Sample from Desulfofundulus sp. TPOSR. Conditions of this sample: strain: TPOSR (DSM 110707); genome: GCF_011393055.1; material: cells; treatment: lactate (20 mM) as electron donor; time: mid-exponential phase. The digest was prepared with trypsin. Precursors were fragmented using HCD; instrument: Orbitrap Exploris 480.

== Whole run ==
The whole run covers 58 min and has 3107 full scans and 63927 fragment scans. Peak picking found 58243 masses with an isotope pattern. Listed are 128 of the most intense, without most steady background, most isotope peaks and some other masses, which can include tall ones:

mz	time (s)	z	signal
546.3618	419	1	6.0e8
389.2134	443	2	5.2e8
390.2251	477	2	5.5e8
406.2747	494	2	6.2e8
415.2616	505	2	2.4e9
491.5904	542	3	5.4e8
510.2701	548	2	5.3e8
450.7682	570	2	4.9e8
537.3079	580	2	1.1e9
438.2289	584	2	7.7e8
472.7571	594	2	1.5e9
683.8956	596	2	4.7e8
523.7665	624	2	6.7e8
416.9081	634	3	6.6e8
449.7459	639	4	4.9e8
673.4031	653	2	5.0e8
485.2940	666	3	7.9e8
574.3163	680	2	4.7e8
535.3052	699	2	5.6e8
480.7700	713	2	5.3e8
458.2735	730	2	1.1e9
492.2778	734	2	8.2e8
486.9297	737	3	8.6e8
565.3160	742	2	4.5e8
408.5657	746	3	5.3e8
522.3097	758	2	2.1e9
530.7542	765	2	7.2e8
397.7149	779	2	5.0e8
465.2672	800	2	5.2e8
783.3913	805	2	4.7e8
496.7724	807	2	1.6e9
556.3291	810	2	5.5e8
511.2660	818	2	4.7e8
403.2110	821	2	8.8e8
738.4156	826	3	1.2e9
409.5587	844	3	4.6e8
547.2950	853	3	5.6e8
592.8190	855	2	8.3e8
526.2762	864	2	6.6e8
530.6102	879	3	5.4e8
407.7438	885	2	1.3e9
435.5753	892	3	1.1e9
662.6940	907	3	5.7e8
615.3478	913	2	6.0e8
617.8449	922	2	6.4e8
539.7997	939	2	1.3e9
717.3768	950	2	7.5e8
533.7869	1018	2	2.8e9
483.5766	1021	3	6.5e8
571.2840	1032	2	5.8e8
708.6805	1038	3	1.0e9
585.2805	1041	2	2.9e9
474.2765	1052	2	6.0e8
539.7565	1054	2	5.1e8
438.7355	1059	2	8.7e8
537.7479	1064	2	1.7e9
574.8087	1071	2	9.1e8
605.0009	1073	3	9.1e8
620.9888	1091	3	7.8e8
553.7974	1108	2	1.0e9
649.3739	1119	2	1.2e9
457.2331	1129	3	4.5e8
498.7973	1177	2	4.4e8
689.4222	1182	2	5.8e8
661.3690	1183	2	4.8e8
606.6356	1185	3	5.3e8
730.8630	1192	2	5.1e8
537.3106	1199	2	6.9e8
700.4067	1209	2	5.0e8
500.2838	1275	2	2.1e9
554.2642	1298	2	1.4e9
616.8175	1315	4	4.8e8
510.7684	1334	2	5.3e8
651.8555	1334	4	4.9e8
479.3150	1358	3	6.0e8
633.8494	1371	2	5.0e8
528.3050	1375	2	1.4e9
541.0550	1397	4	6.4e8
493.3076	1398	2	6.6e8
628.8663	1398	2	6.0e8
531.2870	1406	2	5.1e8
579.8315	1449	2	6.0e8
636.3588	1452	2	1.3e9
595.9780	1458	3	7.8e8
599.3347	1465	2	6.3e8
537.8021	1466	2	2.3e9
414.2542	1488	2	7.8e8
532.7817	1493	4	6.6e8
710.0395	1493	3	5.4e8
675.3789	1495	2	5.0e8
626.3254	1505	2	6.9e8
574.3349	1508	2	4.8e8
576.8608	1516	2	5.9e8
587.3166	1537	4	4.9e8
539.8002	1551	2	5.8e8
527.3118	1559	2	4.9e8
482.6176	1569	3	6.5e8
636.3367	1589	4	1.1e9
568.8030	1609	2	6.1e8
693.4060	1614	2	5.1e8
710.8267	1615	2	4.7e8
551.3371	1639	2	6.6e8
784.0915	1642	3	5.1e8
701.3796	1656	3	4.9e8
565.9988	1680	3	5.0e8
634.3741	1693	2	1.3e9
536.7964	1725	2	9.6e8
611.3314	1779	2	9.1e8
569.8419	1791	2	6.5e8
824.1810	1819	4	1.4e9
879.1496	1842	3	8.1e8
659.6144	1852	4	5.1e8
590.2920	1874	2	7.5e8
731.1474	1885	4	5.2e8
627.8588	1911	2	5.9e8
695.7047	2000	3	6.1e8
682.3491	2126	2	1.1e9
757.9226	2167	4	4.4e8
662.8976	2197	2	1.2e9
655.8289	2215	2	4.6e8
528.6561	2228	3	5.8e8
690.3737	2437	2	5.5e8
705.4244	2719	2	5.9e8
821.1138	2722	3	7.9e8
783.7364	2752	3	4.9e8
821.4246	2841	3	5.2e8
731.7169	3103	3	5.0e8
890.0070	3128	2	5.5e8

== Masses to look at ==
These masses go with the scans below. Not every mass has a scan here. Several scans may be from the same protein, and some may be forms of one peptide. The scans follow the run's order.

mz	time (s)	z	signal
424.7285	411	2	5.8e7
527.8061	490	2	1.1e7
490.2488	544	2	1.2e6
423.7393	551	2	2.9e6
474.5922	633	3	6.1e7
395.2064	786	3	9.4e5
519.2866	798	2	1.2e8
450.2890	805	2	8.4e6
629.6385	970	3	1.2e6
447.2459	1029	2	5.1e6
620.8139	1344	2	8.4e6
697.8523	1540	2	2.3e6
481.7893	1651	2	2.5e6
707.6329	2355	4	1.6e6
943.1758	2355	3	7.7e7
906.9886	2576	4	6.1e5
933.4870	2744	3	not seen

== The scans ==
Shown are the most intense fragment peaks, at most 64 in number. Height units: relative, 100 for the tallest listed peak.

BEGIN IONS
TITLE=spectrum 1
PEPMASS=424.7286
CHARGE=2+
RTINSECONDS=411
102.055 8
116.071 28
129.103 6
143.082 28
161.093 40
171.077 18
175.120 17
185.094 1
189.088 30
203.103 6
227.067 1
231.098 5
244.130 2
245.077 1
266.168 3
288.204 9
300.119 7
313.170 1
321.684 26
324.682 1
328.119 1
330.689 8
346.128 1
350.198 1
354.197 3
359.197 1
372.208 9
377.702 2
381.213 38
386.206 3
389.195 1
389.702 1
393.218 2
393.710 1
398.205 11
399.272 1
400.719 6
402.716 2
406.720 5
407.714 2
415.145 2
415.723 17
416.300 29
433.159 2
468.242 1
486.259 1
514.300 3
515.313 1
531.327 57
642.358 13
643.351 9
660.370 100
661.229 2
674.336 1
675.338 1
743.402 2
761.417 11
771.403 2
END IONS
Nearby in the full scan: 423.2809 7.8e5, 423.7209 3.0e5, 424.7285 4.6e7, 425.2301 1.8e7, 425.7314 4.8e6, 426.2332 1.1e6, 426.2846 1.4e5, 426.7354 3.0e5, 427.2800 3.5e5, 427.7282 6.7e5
Candidates:
* STEDKIR: 99%
Protein: Quinolinate synthase (nadA, A0A1M6DZT5, Desulfofundulus thermosubterraneus)
Assigned peaks:
175.120,y1 +R
288.204,y2 +I
416.300,y3 +K
531.327,y4 +D
266.168,y4^2
660.370,y5 +E
330.689,y5^2
761.417,y6 +T
381.213,y6^2
189.088,b2 +ST
433.159,b4 +ED
674.336,b6 +KI
399.272,y3-NH3
514.300,y4-NH3
642.358,y5-H2O
321.684,y5-H2O^2
743.402,y6-H2O
372.208,y6-H2O^2
171.077,b2-H2O
300.119,b3-H2O
415.145,b4-H2O
161.093,a2
415.723,precursor-H2O^2
203.103,internal-TE-CO
227.067,internal-ED-H2O
231.098,internal-TE
244.130,internal-DK
245.077,internal-ED
346.128,internal-TED
486.259,internal-EDKI
102.055,immonium E

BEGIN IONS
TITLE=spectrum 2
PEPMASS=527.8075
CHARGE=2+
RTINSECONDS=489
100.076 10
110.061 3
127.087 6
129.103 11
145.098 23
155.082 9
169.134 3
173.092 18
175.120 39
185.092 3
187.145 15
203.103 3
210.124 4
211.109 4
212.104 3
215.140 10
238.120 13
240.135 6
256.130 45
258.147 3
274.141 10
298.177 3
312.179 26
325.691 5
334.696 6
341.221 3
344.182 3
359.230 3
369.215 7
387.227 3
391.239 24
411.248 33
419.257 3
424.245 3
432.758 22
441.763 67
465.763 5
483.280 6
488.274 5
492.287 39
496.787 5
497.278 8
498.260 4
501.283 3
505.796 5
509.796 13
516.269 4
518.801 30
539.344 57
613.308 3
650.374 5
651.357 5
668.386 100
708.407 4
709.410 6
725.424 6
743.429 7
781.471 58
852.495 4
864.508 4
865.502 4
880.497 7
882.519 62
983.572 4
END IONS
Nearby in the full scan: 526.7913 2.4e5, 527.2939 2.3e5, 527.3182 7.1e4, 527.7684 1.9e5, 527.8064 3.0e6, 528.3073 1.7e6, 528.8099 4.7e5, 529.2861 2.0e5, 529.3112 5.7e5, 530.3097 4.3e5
Candidates:
* ATTLEKVHR: 99%
Protein: Quinolinate synthase (nadA, A0A1M6DZT5, Desulfofundulus thermosubterraneus)
Assigned peaks:
175.120,y1 +R
312.179,y2 +H
411.248,y3 +V
539.344,y4 +K
668.386,y5 +E
334.696,y5^2
781.471,y6 +L
391.239,y6^2
882.519,y7 +T
441.763,y7^2
983.572,y8 +T
492.287,y8^2
173.092,b2 +AT
274.141,b3 +T
387.227,b4 +L
516.269,b5 +E
743.429,b7 +KV
880.497,b8 +H
650.374,y5-H2O
651.357,y5-NH3
325.691,y5-H2O^2
864.508,y7-H2O
432.758,y7-H2O^2
483.280,y8-H2O^2
155.082,b2-H2O
256.130,b3-H2O
369.215,b4-H2O
498.260,b5-H2O
725.424,b7-H2O
145.098,a2
359.230,a4
488.274,a5
852.495,a8
518.801,precursor-H2O^2
185.092,internal-TT-H2O
187.145,internal-TL-CO
203.103,internal-TT
215.140,internal-TL
240.135,internal-EK-H2O
258.147,internal-EK
344.182,internal-TLE

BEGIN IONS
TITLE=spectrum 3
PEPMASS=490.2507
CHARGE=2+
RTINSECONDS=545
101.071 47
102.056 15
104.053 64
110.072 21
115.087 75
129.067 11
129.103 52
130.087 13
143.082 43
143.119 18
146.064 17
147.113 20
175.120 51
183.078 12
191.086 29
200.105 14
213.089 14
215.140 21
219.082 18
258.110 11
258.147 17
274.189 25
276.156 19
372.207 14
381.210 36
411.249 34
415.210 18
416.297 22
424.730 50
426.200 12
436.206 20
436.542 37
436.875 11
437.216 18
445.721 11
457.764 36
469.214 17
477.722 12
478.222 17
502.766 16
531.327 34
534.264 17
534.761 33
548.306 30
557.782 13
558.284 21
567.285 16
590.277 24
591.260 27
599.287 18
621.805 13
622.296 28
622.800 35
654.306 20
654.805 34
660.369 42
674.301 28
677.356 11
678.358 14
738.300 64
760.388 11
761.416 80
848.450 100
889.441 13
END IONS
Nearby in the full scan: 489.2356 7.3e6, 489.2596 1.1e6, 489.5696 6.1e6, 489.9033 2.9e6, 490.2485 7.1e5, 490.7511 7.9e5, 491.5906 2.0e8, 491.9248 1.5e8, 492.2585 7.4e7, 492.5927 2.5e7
Relative to scan 1, the neutral mass is about 131.04 Da heavier. Shared peaks include scan 1's y1, y3, y4, y5, y6 and y6^2.
Candidates:
* MSTEDKIR: 99%
Protein: Quinolinate synthase (nadA, A0A1M6DZT5, Desulfofundulus thermosubterraneus)
Assigned peaks:
175.120,y1 +R
416.297,y3 +KI
531.327,y4 +D
660.369,y5 +E
761.416,y6 +T
381.210,y6^2
848.450,y7 +S
424.730,y7^2
219.082,b2 +MS
372.207,y6-H2O^2
191.086,a2
102.056,immonium E
104.053,immonium M

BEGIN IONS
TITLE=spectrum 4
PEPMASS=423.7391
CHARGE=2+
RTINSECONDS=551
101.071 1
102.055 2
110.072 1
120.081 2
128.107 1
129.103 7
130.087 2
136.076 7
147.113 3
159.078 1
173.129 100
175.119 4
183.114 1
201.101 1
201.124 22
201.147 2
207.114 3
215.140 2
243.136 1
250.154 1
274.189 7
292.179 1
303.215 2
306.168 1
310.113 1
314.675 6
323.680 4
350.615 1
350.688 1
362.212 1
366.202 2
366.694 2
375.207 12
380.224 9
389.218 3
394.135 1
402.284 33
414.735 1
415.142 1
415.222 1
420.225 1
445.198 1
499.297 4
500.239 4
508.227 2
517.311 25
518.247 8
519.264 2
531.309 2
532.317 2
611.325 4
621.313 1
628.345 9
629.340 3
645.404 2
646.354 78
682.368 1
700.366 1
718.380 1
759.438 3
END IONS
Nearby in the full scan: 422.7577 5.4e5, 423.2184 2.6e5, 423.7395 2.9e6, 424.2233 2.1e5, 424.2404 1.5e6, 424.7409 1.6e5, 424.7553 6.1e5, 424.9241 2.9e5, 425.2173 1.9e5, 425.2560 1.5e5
Candidates:
* SLEDVRK: 99%
Protein: DNA-binding transcriptional regulator, XRE-family HTH domain (SAMN02745219_02673, A0A1M6JQU1, Desulfofundulus thermosubterraneus)
Assigned peaks:
147.113,y1 +K
303.215,y2 +R
402.284,y3 +V
517.311,y4 +D
646.354,y5 +E
323.680,y5^2
759.438,y6 +L
380.224,y6^2
201.124,b2 +SL
445.198,b4 +ED
700.366,b6 +VR
350.688,b6^2
129.103,y1-H2O
130.087,y1-NH3
499.297,y4-H2O
250.154,y4-H2O^2
628.345,y5-H2O
314.675,y5-H2O^2
183.114,b2-H2O
173.129,a2
414.735,precursor-H2O^2
415.222,precursor-NH3^2
215.140,internal-LE-CO
243.136,internal-LE
102.055,immonium E

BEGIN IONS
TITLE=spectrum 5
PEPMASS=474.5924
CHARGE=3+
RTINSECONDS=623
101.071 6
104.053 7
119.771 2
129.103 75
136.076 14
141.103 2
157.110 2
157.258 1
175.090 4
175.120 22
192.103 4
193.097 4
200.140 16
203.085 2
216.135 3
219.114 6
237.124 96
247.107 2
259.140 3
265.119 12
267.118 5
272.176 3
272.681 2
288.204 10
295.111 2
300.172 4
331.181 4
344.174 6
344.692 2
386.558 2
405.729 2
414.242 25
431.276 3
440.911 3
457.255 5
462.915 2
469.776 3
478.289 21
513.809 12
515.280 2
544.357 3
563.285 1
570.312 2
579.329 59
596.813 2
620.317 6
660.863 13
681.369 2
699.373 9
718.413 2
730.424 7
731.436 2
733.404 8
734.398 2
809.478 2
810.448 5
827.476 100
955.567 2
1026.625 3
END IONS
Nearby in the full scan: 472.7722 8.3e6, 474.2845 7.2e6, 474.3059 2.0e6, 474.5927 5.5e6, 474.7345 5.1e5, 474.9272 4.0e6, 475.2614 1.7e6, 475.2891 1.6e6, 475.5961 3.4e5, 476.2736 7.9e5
Candidates: unassigned

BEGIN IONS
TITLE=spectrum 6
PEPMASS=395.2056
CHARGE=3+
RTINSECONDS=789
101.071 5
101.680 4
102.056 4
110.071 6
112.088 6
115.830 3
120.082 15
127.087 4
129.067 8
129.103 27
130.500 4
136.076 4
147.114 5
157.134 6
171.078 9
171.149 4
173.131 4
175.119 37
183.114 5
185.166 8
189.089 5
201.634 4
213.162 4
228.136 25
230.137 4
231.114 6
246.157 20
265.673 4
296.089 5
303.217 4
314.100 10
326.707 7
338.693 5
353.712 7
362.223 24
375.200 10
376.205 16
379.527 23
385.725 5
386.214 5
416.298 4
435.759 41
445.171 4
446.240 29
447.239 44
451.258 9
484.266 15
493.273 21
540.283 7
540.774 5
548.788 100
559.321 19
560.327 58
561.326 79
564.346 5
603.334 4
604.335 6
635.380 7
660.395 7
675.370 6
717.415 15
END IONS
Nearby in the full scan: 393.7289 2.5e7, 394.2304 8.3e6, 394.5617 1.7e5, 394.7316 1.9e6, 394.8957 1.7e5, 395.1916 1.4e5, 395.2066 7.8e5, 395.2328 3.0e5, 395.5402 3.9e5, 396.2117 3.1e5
Candidates: no confident match

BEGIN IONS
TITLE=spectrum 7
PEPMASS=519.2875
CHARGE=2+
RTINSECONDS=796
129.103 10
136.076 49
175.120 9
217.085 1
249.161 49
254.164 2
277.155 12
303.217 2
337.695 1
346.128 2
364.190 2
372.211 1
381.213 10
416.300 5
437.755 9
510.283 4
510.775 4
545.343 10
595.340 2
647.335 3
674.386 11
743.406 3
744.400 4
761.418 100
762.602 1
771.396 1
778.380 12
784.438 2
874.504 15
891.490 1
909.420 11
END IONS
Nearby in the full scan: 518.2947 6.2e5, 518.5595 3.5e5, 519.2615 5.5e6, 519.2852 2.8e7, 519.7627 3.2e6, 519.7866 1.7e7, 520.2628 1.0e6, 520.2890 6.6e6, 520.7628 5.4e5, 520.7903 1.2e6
Candidates:
* YLSEEIKR: 99%
Protein: Quinolinate synthase (nadA, A0A1M6DZT5, Desulfofundulus thermosubterraneus)
Assigned peaks:
175.120,y1 +R
303.217,y2 +K
416.300,y3 +I
545.343,y4 +E
674.386,y5 +E
337.695,y5^2
761.418,y6 +S
381.213,y6^2
874.504,y7 +L
437.755,y7^2
277.155,b2 +YL
364.190,b3 +S
743.406,y6-H2O
372.211,y6-H2O^2
249.161,a2
510.283,precursor-H2O^2
510.775,precursor-NH3^2
217.085,internal-SE
346.128,internal-SEE
136.076,immonium Y

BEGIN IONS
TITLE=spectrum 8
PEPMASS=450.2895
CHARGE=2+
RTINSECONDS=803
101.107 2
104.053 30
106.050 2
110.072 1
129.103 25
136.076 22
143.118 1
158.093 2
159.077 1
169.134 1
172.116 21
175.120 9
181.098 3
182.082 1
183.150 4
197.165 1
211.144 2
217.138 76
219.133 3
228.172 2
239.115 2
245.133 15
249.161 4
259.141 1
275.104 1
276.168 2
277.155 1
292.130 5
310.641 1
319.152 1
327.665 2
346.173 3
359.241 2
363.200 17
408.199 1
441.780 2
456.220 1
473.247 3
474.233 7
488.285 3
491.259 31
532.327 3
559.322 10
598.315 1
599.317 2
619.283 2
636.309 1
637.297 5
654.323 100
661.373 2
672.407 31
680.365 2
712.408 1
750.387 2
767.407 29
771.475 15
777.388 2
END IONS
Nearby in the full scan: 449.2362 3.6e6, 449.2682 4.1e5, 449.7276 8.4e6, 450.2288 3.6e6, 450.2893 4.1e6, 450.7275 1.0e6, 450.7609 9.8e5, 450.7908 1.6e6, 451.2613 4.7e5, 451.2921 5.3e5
Candidates:
* KVIAELAR: 99%
Protein: DUF763 domain-containing protein (SAMN02745219_01646, A0A1M6G6A5, Desulfofundulus thermosubterraneus)
Assigned peaks:
175.120,y1 +R
359.241,y3 +LA
488.285,y4 +E
559.322,y5 +A
672.407,y6 +I
771.475,y7 +V
228.172,b2 +KV
158.093,y1-NH3
211.144,b2-NH3
101.107,a1
441.780,precursor-NH3^2
Another precursor seems to contribute: MLYQSTR, charge 2, m/z 449.73; its peaks: b2 245.133, y2 276.168, y3 363.200, b3 408.199, y4 491.259, y5 654.323, y6 767.407

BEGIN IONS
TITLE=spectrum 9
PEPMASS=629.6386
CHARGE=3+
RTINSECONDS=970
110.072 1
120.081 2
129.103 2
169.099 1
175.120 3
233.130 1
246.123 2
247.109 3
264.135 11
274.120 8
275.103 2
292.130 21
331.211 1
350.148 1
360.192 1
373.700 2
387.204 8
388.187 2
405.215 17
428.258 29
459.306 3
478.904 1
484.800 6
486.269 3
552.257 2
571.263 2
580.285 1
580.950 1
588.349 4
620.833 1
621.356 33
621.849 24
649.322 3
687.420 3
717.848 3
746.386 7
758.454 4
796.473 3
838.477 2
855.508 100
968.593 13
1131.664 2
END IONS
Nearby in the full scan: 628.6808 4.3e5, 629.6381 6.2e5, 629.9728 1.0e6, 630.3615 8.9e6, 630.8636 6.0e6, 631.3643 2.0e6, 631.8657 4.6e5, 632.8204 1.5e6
Candidates:
* FSFAHGGKDGHPYPVDR: 90%
Protein: DUF763 domain-containing protein (SAMN02745219_01646, A0A1M6G6A5, Desulfofundulus thermosubterraneus)
Assigned peaks:
175.120,y1 +R
486.269,y4 +PVD
649.322,y5 +Y
746.386,y6 +P
373.700,y6^2
717.848,y13^2
571.263,b11^2
110.072,immonium H
120.081,immonium F
Another precursor seems to contribute: QYIPAVEKGVR, charge 2, m/z 630.36; its peaks: b2 292.130, y3 331.211, b3 405.215, y4 459.306, y5 588.349, y6 687.420, y7 758.454, y8 855.508, y9 968.593, y10 1131.664

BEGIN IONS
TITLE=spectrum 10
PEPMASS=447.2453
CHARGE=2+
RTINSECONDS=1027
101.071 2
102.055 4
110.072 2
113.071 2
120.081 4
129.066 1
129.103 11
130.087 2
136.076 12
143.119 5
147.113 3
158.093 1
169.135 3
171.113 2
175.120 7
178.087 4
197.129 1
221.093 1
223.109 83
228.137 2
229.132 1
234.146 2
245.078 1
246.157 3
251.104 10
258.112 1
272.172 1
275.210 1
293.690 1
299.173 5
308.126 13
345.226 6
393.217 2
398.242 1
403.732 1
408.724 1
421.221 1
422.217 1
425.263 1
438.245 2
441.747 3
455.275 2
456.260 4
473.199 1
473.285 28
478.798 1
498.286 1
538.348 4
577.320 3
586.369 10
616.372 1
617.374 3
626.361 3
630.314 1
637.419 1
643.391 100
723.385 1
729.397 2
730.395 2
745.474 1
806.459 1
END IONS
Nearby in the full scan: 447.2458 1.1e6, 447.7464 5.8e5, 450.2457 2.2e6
Candidates:
* SYGIQVAR: 90%
Protein: DNA mismatch repair protein MutS (mutS, A0A1M6BMV7, Desulfofundulus thermosubterraneus)
Assigned peaks:
175.120,y1 +R
246.157,y2 +A
345.226,y3 +V
473.285,y4 +Q
586.369,y5 +I
293.690,y5^2
643.391,y6 +G
806.459,y7 +Y
403.732,y7^2
251.104,b2 +SY
308.126,b3 +G
158.093,y1-NH3
229.132,y2-NH3
455.275,y4-H2O
456.260,y4-NH3
626.361,y6-NH3
223.109,a2
438.245,precursor-H2O^2
143.119,internal-GI-CO
171.113,internal-GI
221.093,internal-YG
228.137,internal-QV
299.173,internal-GIQ
398.242,internal-GIQV
101.071,immonium Q
136.076,immonium Y

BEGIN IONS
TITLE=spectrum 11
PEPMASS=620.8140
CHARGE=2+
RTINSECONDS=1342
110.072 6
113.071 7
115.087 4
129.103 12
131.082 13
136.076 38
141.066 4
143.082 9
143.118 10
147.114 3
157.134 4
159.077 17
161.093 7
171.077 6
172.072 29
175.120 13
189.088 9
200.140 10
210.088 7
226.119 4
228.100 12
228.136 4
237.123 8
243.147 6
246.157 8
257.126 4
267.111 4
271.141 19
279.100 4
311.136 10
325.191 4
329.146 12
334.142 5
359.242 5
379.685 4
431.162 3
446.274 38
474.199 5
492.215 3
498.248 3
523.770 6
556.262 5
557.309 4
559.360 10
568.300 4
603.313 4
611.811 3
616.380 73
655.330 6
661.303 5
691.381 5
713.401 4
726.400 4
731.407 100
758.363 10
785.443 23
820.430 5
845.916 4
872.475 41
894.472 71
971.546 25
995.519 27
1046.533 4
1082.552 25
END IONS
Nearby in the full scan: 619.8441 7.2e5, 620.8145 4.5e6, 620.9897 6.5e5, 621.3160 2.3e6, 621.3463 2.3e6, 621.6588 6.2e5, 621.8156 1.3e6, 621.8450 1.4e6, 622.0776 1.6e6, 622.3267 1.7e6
Candidates:
* GTSTYDGISIAR: 99%
Protein: DNA mismatch repair protein MutS (mutS, A0A1M6BMV7, Desulfofundulus thermosubterraneus)
Assigned peaks:
175.120,y1 +R
246.157,y2 +A
359.242,y3 +I
446.274,y4 +S
559.360,y5 +I
616.380,y6 +G
731.407,y7 +D
894.472,y8 +Y
995.519,y9 +T
1082.552,y10 +S
159.077,b2 +GT
713.401,y7-H2O
141.066,b2-H2O
228.100,b3-H2O
329.146,b4-H2O
492.215,b5-H2O
131.082,a2
611.811,precursor-H2O^2
161.093,internal-TS-CO
171.077,internal-TS-H2O
189.088,internal-TS
279.100,internal-YD
136.076,immonium Y
Another precursor seems to contribute: GNVVSPEEIVAK, charge 2, m/z 621.34; its peaks: y1 147.114, b2 172.072, b3 271.141, y7 785.443, y8 872.475, y9 971.546

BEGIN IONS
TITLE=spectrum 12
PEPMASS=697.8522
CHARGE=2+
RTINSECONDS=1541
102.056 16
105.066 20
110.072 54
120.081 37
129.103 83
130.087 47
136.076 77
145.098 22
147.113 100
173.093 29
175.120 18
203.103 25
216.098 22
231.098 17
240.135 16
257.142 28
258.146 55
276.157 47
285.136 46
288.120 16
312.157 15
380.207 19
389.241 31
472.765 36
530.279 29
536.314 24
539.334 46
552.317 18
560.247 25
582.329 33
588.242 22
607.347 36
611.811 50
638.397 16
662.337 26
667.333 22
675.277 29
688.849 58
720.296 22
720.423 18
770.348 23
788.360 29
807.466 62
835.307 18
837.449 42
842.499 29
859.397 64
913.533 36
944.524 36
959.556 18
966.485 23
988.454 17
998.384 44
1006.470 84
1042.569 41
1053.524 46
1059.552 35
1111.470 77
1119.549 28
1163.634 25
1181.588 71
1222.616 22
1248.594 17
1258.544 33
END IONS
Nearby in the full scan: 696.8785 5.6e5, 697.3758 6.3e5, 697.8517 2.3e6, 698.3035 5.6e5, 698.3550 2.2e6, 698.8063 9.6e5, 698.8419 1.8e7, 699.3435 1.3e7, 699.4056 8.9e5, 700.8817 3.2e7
Candidates:
* ATYDHSIAFLEK: 99%
Protein: DUF763 domain-containing protein (SAMN02745219_01646, A0A1M6G6A5, Desulfofundulus thermosubterraneus)
Assigned peaks:
147.113,y1 +K
276.157,y2 +E
389.241,y3 +L
536.314,y4 +F
607.347,y5 +A
807.466,y7 +SI
944.524,y8 +H
472.765,y8^2
1059.552,y9 +D
530.279,y9^2
1222.616,y10 +Y
611.811,y10^2
662.337,y11^2 +T
173.093,b2 +AT
588.242,b5 +YDH
675.277,b6 +S
788.360,b7 +I
859.397,b8 +A
1006.470,b9 +F
1119.549,b10 +L
1248.594,b11 +E
129.103,y1-H2O
130.087,y1-NH3
258.146,y2-H2O
770.348,b7-H2O
988.454,b9-H2O
145.098,a2
560.247,a5
688.849,precursor-H2O^2
102.056,immonium E
110.072,immonium H
120.081,immonium F
136.076,immonium Y

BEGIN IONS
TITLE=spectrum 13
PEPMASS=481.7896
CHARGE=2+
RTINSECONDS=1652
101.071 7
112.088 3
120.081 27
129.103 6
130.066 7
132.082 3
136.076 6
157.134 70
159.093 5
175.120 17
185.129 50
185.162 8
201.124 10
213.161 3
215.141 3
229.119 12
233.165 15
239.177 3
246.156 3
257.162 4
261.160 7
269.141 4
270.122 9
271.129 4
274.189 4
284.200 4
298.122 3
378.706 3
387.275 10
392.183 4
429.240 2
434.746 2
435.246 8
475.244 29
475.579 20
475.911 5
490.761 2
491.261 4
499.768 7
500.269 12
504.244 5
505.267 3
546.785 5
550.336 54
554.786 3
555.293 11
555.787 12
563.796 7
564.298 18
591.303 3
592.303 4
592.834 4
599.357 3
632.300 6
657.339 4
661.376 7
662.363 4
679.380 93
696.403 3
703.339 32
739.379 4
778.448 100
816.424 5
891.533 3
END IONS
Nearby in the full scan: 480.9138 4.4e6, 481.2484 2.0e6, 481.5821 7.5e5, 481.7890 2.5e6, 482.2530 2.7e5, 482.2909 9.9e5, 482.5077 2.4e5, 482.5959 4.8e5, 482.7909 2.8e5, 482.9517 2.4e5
Candidates:
* ALVEYIVR: 99%
Protein: DNA mismatch repair protein MutS (mutS, A0A1M6BMV7, Desulfofundulus thermosubterraneus)
Assigned peaks:
175.120,y1 +R
274.189,y2 +V
387.275,y3 +I
550.336,y4 +Y
679.380,y5 +E
778.448,y6 +V
891.533,y7 +L
185.129,b2 +AL
284.200,b3 +V
257.162,y2-NH3
661.376,y5-H2O
157.134,a2
201.124,internal-VE-CO
213.161,internal-LV
229.119,internal-VE
392.183,internal-VEY
505.267,internal-LVEY
112.088,immonium R-NH3
136.076,immonium Y

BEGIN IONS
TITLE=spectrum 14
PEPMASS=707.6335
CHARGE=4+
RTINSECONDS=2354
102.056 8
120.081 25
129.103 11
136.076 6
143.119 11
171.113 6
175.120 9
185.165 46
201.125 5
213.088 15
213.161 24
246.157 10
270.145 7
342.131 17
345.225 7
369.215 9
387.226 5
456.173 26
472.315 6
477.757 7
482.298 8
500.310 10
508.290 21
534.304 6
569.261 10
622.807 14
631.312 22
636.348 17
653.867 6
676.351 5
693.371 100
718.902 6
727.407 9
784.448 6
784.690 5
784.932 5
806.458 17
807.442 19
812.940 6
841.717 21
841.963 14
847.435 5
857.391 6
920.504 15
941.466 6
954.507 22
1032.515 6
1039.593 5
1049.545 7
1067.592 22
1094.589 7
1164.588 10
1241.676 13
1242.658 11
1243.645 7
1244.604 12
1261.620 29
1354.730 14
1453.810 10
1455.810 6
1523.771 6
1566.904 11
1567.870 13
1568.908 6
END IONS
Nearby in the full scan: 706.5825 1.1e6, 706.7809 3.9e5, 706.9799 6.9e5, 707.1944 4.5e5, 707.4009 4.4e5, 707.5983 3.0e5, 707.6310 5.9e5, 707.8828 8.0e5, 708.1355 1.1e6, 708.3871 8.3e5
Candidates:
* IVSSLPEDRPVLFIPDENLGQYVAR: 99%
Protein: Quinolinate synthase (nadA, A0A1M6DZT5, Desulfofundulus thermosubterraneus)
Assigned peaks:
175.120,y1 +R
246.157,y2 +A
345.225,y3 +V
508.290,y4 +Y
636.348,y5 +Q
693.371,y6 +G
806.458,y7 +L
920.504,y8 +N
1049.545,y9 +E
1261.620,y11 +PD
631.312,y11^2
213.161,b2 +IV
387.226,b4 +SS
500.310,b5 +L
1094.589,b10
1453.810,b13 +VLF
727.407,b13^2
1566.904,b14 +I
954.507,b17^2 +PDE
1032.515,y9-NH3
1244.604,y11-NH3
622.807,y11-NH3^2
369.215,b4-H2O
482.298,b5-H2O
718.902,b13-NH3^2
185.165,a2
472.315,a5
143.119,internal-LG-CO
171.113,internal-LG
201.125,internal-SL
213.088,internal-PD
342.131,internal-PED
456.173,internal-PDEN
569.261,internal-PDENL
102.056,immonium E
120.081,immonium F
136.076,immonium Y

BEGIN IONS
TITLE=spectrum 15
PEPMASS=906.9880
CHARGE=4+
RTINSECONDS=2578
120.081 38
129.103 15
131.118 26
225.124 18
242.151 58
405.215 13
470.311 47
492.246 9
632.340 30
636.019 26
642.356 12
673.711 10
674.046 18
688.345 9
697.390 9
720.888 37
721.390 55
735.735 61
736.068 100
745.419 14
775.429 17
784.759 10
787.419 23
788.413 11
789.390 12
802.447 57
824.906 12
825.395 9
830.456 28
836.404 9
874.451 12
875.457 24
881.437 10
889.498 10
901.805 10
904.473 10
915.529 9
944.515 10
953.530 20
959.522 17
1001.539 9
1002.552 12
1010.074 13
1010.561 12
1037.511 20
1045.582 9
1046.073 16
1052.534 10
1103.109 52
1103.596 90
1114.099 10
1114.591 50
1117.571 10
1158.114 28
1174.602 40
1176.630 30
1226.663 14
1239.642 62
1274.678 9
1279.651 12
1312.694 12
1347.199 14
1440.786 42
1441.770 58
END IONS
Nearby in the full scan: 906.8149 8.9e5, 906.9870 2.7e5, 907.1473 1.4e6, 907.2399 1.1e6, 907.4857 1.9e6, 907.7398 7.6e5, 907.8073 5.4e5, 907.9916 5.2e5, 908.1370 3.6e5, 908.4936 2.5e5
Candidates:
* RAVILSHVYQRPEVQEIADFVGDSLGLSQQAAK: 90%
Protein: Quinolinate synthase (nadA, A0A1M6DZT5, Desulfofundulus thermosubterraneus)
Assigned peaks:
632.340,y6
745.419,y7 +L
802.447,y8 +G
915.529,y9 +L
1002.552,y10 +S
1117.571,y11 +D
1174.602,y12 +G
775.429,b13^2
953.530,b16^2 +VQE
636.019,b16^3
1010.074,b17^2 +I
673.711,b17^3
1045.582,b18^2 +A
697.390,b18^3
1103.109,b19^2 +D
735.735,b19^3
1176.630,b20^2 +F
784.759,b20^3
129.103,y1-H2O
944.515,b16-H2O^2
1001.539,b17-NH3^2
1347.199,b24-NH3^2
120.081,immonium F
674.046,b17^3 isotope
736.068,b19^3 isotope

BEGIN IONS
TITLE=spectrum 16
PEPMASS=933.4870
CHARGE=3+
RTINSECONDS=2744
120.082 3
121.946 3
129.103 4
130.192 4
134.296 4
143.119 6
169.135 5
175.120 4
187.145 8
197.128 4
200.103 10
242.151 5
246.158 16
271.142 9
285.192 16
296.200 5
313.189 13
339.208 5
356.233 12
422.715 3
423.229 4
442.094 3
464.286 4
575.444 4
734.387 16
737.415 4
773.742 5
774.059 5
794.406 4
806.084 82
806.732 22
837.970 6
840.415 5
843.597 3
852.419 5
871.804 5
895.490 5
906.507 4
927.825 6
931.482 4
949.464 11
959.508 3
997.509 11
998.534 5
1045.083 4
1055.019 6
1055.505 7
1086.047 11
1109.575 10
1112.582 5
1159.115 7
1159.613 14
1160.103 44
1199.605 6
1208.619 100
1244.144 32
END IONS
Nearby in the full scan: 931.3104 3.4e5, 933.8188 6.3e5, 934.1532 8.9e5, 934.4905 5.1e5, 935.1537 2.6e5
Candidates: no confident match

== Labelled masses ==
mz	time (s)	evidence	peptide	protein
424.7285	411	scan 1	STEDKIR	nadA
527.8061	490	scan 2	ATTLEKVHR	nadA
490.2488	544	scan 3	MSTEDKIR	nadA
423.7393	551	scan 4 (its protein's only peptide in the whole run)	SLEDVRK	DNA-binding transcriptional regulator, XRE-family HTH domain (A0A1M6JQU1) (rests on one peptide)
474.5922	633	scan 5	unknown	-
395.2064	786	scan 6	unknown	-
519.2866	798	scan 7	YLSEEIKR	nadA
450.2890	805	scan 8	KVIAELAR	DUF763 domain-containing protein (A0A1M6G6A5)
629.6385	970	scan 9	FSFAHGGKDGHPYPVDR	DUF763 domain-containing protein (A0A1M6G6A5)
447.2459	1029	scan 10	SYGIQVAR	mutS
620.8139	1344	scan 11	GTSTYDGISIAR	mutS
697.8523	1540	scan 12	ATYDHSIAFLEK	DUF763 domain-containing protein (A0A1M6G6A5)
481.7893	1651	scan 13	ALVEYIVR	mutS
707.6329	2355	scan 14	IVSSLPEDRPVLFIPDENLGQYVAR	nadA
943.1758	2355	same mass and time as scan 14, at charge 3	IVSSLPEDRPVLFIPDENLGQYVAR	nadA
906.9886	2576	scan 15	RAVILSHVYQRPEVQEIADFVGDSLGLSQQAAK	nadA
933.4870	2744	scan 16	unknown	-

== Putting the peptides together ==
- Scans 1, 2, 3, 7, 14 and 15: 6 peptides of Quinolinate synthase (nadA, A0A1M6DZT5, Desulfofundulus thermosubterraneus). These scans cover residues 1-16, 22-54, 139-163 and 269-277 of its 307 residues.
- Scans 8, 9 and 12: 3 peptides of DUF763 domain-containing protein (SAMN02745219_01646, A0A1M6G6A5, Desulfofundulus thermosubterraneus). These scans cover residues 213-220 and 308-336 of its 363 residues.
- Scans 10, 11 and 13: 3 peptides of DNA mismatch repair protein MutS (mutS, A0A1M6BMV7, Desulfofundulus thermosubterraneus). These scans cover residues 700-719 and 771-778 of its 868 residues.